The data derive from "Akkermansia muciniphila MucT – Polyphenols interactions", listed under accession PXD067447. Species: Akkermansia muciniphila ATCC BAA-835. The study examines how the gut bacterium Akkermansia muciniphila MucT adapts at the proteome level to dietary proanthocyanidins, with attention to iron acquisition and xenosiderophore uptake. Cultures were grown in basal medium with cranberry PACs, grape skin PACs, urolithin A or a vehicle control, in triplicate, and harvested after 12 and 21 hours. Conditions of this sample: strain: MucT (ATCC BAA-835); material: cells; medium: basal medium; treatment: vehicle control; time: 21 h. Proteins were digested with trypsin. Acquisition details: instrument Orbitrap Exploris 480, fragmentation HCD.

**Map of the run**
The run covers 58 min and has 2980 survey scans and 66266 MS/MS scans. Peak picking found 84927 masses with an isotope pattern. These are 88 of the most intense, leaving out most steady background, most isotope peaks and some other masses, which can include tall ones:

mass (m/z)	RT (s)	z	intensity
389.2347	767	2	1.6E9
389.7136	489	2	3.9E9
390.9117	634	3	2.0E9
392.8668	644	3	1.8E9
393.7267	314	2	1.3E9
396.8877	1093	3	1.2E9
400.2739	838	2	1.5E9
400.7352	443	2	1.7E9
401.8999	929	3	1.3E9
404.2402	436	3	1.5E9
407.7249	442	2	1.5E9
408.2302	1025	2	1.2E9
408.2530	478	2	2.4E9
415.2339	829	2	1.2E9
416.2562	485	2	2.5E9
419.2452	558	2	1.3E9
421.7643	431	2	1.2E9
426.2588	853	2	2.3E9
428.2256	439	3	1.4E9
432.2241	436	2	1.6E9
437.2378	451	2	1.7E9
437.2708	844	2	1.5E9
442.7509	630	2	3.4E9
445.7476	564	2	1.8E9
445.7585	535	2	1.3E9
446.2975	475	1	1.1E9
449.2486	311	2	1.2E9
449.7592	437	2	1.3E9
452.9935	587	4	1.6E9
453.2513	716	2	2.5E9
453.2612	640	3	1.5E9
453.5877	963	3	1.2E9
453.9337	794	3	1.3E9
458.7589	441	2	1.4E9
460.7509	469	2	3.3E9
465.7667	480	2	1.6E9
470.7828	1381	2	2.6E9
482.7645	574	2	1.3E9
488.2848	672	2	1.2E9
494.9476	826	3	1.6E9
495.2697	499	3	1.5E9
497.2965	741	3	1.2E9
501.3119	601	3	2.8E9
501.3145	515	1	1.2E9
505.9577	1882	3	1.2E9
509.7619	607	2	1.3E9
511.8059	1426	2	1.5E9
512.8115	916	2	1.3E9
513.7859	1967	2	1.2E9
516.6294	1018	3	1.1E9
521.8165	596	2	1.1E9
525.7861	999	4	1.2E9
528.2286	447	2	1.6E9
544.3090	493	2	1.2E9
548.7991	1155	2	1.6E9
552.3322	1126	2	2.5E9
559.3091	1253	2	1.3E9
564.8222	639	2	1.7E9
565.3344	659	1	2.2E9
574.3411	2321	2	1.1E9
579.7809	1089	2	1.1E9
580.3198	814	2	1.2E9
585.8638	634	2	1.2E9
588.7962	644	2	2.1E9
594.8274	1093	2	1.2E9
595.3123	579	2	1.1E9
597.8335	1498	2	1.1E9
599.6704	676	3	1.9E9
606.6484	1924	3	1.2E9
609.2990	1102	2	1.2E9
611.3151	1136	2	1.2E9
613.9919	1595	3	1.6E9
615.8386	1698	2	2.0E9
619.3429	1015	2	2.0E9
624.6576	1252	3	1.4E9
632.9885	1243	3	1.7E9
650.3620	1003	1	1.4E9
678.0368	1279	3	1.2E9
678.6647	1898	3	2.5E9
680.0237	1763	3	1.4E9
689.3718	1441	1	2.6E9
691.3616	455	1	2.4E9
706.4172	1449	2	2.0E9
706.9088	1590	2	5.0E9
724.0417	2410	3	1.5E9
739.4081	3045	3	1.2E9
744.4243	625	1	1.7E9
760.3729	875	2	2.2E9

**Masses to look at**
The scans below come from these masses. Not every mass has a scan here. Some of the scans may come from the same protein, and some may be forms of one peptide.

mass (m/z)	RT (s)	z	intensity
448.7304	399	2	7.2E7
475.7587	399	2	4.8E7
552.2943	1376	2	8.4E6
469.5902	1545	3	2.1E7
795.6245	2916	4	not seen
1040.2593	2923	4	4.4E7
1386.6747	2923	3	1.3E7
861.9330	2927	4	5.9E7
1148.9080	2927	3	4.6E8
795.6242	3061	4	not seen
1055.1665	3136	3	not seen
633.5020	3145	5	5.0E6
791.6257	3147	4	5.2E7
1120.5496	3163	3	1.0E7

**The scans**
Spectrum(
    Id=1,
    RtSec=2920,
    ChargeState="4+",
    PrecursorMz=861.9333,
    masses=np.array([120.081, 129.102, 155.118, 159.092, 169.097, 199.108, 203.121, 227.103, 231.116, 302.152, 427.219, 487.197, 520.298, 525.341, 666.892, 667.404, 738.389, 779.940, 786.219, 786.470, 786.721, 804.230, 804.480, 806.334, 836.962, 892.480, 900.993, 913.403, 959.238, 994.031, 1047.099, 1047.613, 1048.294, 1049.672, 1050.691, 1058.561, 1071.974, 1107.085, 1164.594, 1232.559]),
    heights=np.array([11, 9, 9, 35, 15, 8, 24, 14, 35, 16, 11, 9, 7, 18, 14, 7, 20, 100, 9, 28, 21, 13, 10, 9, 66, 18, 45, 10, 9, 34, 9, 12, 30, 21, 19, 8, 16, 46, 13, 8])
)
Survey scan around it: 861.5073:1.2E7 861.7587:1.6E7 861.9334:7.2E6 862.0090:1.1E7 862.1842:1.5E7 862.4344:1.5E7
Putative peptide: FTAPASQCPTIDPEWQNPEGVSLSAILFGGRR (confidence 0.90)
Matched peaks:
imm. F	120.081
imm. W	159.092
internal AP	169.097
internal PT	199.108
internal PE	227.103
b2-H2O	231.116
b3-H2O	302.152
internal PTID	427.219
internal PASQC	487.197
y15^3	520.298
y13^2	666.892
y20^3	738.389
y15^2	779.940
y16^2	836.962
y17-NH3^2	892.480
y17^2	900.993
y18^2	994.031
y19^2	1058.561
y20^2	1107.085
y21^2	1164.594
b12	1232.559

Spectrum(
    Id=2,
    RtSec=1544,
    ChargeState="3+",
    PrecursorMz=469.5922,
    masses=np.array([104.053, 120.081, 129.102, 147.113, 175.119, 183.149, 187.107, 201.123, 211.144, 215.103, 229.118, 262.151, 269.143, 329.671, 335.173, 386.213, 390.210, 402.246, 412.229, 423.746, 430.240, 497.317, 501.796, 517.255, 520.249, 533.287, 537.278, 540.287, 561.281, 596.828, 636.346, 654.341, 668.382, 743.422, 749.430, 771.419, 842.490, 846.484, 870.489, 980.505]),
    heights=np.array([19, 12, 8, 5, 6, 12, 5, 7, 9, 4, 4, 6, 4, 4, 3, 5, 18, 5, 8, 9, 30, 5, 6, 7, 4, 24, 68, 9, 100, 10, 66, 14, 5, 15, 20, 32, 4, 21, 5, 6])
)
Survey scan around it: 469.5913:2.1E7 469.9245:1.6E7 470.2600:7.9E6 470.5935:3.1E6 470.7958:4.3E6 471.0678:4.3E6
Putative peptide: RATTMPLVFQSR (confidence 0.99)
Matched peaks:
imm. M	104.053
imm. F	120.081
y1	175.119
internal PL-CO	183.149
internal PL	211.144
y2	262.151
y4^2	269.143
b6^2	329.671
b7^2	386.213
y3	390.210
a4	402.246
b4-H2O	412.229
y7^2	423.746
b4	430.240
y4-NH3	520.249
a5	533.287
y4	537.278
b5	561.281
y5	636.346
a7	743.422
y6	749.430
b7	771.419
a8	842.490
y7	846.484
b8	870.489

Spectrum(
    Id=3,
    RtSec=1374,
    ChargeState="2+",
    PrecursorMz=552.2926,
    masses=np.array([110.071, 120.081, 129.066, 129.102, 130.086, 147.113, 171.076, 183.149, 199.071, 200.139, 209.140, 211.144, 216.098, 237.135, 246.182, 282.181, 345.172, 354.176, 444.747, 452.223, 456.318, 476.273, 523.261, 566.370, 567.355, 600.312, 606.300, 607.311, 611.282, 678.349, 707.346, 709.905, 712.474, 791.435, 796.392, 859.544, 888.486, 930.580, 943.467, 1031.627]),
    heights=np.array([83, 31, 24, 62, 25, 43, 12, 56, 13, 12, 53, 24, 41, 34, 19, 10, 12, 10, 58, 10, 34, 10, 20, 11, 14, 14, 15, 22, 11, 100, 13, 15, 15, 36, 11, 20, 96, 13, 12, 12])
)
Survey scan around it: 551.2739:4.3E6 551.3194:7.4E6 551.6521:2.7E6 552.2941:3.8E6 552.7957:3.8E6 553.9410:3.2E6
Putative peptide: TNPIAMDTIK (confidence 0.99)
Matched peaks:
y1-H2O	129.102
y1-NH3	130.086
y1	147.113
internal PI-CO	183.149
b2-NH3	199.071
internal PI	211.144
b2	216.098
internal PIA	282.181
y8^2	444.747
y4	476.273
y5	607.311
b6-NH3	611.282
y6	678.349
y7	791.435
y8	888.486

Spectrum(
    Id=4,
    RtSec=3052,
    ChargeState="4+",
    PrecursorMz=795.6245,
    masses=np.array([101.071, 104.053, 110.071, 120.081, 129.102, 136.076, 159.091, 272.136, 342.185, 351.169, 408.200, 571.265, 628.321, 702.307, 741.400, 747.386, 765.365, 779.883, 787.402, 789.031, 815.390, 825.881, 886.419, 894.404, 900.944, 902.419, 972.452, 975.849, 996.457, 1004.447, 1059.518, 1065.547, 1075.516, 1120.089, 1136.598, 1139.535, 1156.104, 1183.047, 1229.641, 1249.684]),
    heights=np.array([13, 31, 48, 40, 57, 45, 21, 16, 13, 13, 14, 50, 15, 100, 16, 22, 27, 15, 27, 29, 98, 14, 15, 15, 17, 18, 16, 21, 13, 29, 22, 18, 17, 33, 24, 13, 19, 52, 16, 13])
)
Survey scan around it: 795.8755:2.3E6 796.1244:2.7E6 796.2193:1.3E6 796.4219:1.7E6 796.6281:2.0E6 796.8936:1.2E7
Putative peptide: RDPMAMLPFIGYHVGDYWQHWLDM[Oxidation]GK (confidence 0.99)
Matched peaks:
imm. Q	101.071
imm. M	104.053
imm. H	110.071
imm. F	120.081
y1-H2O	129.102
imm. Y	136.076
imm. W	159.091
b2	272.136
internal MLP	342.185
y3	351.169
b7^2	408.200
b5	571.265
b6	702.307
y6	765.365
a7	787.402
y19^3	789.031
b7	815.390
y13^2	825.881
y14^2	894.404
b16^2	900.944
y7	902.419
y16-CH4SO^2	972.452
y16^2	1004.447
b9	1059.518
b18^2	1075.516
b19^2	1139.535
y19^2	1183.047
b11	1229.641

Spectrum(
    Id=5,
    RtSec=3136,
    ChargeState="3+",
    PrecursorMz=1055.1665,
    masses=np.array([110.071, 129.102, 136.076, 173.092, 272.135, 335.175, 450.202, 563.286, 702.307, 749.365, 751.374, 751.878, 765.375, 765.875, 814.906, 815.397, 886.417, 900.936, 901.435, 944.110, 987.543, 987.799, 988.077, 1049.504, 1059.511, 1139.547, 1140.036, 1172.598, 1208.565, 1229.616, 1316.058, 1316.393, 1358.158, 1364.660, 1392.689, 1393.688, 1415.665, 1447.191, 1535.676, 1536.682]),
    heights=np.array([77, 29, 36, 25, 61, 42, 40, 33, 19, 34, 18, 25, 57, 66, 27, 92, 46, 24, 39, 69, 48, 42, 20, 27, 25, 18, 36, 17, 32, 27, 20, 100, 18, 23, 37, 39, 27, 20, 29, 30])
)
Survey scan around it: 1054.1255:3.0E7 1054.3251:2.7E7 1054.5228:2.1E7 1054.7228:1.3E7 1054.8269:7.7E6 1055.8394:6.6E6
Against scan 4, this peptide measures about 15.99 Da lighter. The peaks in common include that scan's b2, b6, b7, b9, b11 and b16^2. Shifted by that mass: that scan's y3 to 335.175, y6 to 749.365, y7 to 886.417.
Putative peptide: RDPMAMLPFIGYHVGDYWQHWLDMGK (confidence 0.99)
Matched peaks:
imm. H	110.071
y1-H2O	129.102
imm. Y	136.076
b2	272.135
y3	335.175
y4	450.202
y5	563.286
b6	702.307
y6	749.365
b13^2	765.375
b13^2+i	765.875
b14^2	814.906
b7	815.397
y7	886.417
b16^2	900.936
b16^2+i	901.435
b9	1059.511
b10	1172.598
b11	1229.616
b12	1392.689
b12+i	1393.688
y12	1535.676
y12+i	1536.682

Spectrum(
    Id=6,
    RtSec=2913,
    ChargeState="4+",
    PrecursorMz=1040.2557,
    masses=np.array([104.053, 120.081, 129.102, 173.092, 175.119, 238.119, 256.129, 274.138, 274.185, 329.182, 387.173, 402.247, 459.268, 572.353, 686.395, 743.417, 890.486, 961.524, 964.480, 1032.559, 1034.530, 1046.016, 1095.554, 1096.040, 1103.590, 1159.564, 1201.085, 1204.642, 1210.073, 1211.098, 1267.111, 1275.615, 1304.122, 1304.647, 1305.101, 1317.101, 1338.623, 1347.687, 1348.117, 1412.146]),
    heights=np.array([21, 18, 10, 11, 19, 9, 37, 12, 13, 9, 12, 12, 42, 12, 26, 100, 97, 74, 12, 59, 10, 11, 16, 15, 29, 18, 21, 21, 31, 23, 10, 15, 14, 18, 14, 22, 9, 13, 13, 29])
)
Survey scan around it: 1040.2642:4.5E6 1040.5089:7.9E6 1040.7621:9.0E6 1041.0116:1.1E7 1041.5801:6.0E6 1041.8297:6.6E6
Putative peptide: ATTMPLVFQSRDWTHGVYVGATMGSEMTAAAFGNIGQVR (confidence 0.99)
Matched peaks:
imm. M	104.053
imm. F	120.081
b2	173.092
y1	175.119
b3-H2O	256.129
b3	274.138
y2	274.185
internal VGAT	329.182
b4-H2O	387.173
y3	402.247
y4	459.268
y5	572.353
y6	686.395
y7	743.417
y8	890.486
y9	961.524
b17^2	964.480
y10	1032.559
b18^2	1046.016
b19^2	1095.554
y11	1103.590
b21^2	1159.564
b22-H2O^2	1201.085
y12	1204.642
b23-NH3^2	1267.111
b23^2	1275.615
b24^2	1304.122
b25-H2O^2	1338.623
b12	1347.687
b26^2	1412.146

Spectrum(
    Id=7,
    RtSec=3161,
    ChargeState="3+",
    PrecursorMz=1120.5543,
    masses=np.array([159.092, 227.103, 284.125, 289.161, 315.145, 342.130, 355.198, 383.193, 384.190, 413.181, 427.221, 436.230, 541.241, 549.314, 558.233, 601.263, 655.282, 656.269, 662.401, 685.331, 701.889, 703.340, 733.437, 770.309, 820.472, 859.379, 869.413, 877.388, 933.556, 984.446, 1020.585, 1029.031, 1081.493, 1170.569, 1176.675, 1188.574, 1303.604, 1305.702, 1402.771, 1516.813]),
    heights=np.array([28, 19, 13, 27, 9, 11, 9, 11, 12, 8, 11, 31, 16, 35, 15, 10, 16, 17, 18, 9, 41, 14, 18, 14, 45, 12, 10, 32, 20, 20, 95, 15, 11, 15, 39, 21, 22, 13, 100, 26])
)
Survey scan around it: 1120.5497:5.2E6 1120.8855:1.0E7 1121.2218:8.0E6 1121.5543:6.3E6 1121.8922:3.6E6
Putative peptide: FTAPASQC[Propionamide]PTIDPEWQNPEGVSLSAILFGGR (confidence 0.90)
Matched peaks:
imm. W	159.092
internal PE	227.103
internal PEG	284.125
y3	289.161
internal WQ	315.145
internal DPE	342.130
internal PEGV	383.193
internal PASQ	384.190
internal PEW	413.181
internal PTID	427.221
y4	436.230
internal PEWQ	541.241
y5	549.314
internal EWQN	558.233
internal PEWQN	655.282
y6	662.401
b7-H2O	685.331
y14^2	701.889
b7	703.340
y7	733.437
y8	820.472
b8-H2O	859.379
b8	877.388
y9	933.556
y10	1020.585
y19^2	1029.031
b11-H2O	1170.569
y12	1176.675
b11	1188.574
b12	1303.604
y14	1402.771
y15	1516.813

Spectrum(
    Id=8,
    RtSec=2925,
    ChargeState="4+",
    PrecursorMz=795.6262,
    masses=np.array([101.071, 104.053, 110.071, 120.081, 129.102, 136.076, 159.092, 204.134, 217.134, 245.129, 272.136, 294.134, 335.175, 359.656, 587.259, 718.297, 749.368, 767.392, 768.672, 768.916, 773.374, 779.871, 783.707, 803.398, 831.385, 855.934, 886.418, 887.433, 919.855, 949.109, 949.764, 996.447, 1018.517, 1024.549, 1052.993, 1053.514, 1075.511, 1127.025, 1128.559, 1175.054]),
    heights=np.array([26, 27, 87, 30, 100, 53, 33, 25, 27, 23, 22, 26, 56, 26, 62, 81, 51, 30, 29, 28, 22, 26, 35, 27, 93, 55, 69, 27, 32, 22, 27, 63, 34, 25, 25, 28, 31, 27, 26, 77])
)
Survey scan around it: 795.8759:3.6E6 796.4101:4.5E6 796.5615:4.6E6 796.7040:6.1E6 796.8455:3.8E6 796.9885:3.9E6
Relative to scan 5, this peptide measures about 16.00 Da heavier. Recurring here: that scan's b2, y3, y6 and y7. Moved by the same mass, divided by the ion's charge: scan 5's b6 to 718.297, b7 to 831.385, b9 to 1075.511, b13^2 to 773.374.
Putative peptide: RDPM[Oxidation]AMLPFIGYHVGDYWQHWLDMGK (confidence 0.90)
Matched peaks:
imm. Q	101.071
imm. M	104.053
imm. H	110.071
imm. F	120.081
y1-H2O	129.102
imm. Y	136.076
imm. W	159.092
y2	204.134
internal PF-CO	217.134
internal PF	245.129
b2	272.136
b5^2	294.134
y3	335.175
b6^2	359.656
b5	587.259
b6	718.297
y6	749.368
b7-CH4SO	767.392
b13^2	773.374
y19^3	783.707
b7	831.385
y7	886.418
b23^3	949.109
y16^2	996.447
y17^2	1052.993
b9	1075.511
y19^2	1175.054

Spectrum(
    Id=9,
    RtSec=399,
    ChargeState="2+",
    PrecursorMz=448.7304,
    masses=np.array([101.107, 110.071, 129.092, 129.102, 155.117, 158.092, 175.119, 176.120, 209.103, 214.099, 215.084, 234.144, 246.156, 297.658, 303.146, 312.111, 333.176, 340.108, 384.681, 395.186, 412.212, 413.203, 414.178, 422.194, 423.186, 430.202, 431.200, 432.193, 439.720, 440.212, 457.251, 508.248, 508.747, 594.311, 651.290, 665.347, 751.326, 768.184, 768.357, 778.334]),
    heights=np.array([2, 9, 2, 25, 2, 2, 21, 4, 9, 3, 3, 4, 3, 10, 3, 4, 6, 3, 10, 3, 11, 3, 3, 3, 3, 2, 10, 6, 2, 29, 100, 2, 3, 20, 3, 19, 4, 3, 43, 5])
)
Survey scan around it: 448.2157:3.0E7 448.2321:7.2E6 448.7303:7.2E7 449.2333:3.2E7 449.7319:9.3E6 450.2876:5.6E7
Putative peptide: KCAHPNAR (confidence 0.99)
Matched peaks:
a1	101.107
imm. H	110.071
y1-NH3	158.092
y1	175.119
y1+i	176.120
internal AH	209.103
b2-H2O	214.099
b2-NH3	215.084
y2	246.156
y5^2	297.658
b3	303.146
internal CAH	312.111
y6^2	333.176
y7^2	384.681
a4	412.212
b4-H2O	422.194
precursor-H2O^2	439.720
b4	440.212
y4	457.251
y5	594.311
y6	665.347
y7-NH3	751.326
y7	768.357

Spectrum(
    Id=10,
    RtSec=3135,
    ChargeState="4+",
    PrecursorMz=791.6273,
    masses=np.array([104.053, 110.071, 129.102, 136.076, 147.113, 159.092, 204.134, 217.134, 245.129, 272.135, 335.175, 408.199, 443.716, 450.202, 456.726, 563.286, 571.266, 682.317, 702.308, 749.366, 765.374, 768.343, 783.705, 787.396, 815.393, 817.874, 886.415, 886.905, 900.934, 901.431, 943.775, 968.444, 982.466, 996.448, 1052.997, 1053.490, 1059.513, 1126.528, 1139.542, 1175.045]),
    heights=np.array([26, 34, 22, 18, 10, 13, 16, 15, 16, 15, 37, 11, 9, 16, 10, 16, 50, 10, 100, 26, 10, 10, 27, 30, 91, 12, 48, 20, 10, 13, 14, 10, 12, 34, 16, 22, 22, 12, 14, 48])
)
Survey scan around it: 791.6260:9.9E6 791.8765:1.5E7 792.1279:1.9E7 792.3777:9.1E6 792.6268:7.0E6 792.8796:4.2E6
The same neutral mass as scan 5, at another charge and at about the same time. The peaks in common include that scan's b7, b9, b13^2, b16^2, y3, y4, y5 and y6.
Putative peptide: RDPMAMLPFIGYHVGDYWQHWLDMGK (confidence 0.99)
Matched peaks:
imm. M	104.053
imm. H	110.071
y1-H2O	129.102
imm. Y	136.076
y1	147.113
imm. W	159.092
y2	204.134
internal PF-CO	217.134
internal PF	245.129
b2	272.135
y3	335.175
b7^2	408.199
y7^2	443.716
y4	450.202
b8^2	456.726
y5	563.286
b5	571.266
y10^2	682.317
b6	702.308
y6	749.366
b13^2	765.374
y12^2	768.343
y19^3	783.705
a7	787.396
b7	815.393
y13^2	817.874
b16^2	900.934
b16^2+i	901.431
b23^3	943.775
b17^2	982.466
y16^2	996.448
y17^2	1052.997
y17^2+i	1053.490
b9	1059.513
y18^2	1126.528
b19^2	1139.542
y19^2	1175.045

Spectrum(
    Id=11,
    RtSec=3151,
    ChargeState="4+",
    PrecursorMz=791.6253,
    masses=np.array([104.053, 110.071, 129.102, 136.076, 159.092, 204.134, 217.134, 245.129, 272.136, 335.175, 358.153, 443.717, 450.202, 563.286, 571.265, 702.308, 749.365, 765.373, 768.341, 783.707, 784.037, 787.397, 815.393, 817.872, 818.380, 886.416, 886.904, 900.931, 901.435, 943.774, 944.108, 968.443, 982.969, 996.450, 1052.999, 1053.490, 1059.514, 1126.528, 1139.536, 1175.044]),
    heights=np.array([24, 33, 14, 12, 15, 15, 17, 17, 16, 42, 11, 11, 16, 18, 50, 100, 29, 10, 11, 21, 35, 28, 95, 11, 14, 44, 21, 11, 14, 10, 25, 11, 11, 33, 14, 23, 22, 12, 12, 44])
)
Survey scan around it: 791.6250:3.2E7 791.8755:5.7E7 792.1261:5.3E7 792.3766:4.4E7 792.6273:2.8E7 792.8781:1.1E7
The same neutral mass as scan 5, at another charge and at about the same time. Recurring here: that scan's b9, b13^2, b16^2, y3, y4, y5, y6 and y7.
Putative peptide: RDPMAMLPFIGYHVGDYWQHWLDMGK (confidence 0.99)
Matched peaks:
imm. M	104.053
imm. H	110.071
y1-H2O	129.102
imm. Y	136.076
imm. W	159.092
y2	204.134
internal PF-CO	217.134
internal PF	245.129
b2	272.136
y3	335.175
internal GYH	358.153
y7^2	443.717
y4	450.202
y5	563.286
b5	571.265
b6	702.308
y6	749.365
b13^2	765.373
y12^2	768.341
y19^3	783.707
y19^3+i	784.037
a7	787.397
b7	815.393
y13^2	817.872
y13^2+i	818.380
y7	886.416
b16^2	900.931
b16^2+i	901.435
b23^3	943.774
b23^3+i	944.108
y16^2	996.450
y17^2	1052.999
b9	1059.514
y18^2	1126.528
b19^2	1139.536
y19^2	1175.044

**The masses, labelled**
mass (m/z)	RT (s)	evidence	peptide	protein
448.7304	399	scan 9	KCAHPNAR	pckG
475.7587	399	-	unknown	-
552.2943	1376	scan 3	TNPIAMDTIK	pckG
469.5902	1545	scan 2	RATTMPLVFQSR	pckG
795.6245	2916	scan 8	RDPM[Oxidation]AMLPFIGYHVGDYWQHWLDMGK	pckG
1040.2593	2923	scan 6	ATTMPLVFQSRDWTHGVYVGATMGSEMTAAAFGNIGQVR	pckG
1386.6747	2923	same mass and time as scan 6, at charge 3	ATTMPLVFQSRDWTHGVYVGATMGSEMTAAAFGNIGQVR	pckG
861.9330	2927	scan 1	FTAPASQCPTIDPEWQNPEGVSLSAILFGGRR	pckG
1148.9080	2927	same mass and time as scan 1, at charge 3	FTAPASQCPTIDPEWQNPEGVSLSAILFGGRR	pckG
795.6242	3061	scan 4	RDPMAMLPFIGYHVGDYWQHWLDM[Oxidation]GK	pckG
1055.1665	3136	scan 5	RDPMAMLPFIGYHVGDYWQHWLDMGK	pckG
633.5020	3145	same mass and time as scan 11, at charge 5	RDPMAMLPFIGYHVGDYWQHWLDMGK	pckG
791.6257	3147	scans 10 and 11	RDPMAMLPFIGYHVGDYWQHWLDMGK	pckG
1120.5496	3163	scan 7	FTAPASQC[Propionamide]PTIDPEWQNPEGVSLSAILFGGR	pckG

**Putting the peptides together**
- Scans 1, 2, 3, 4, 5, 6, 7, 8, 9, 10 and 11: 7 peptides of Phosphoenolpyruvate carboxykinase [GTP] (pckG, B2URF0). These scans cover residues 333-342 and 386-490 of its 608 residues.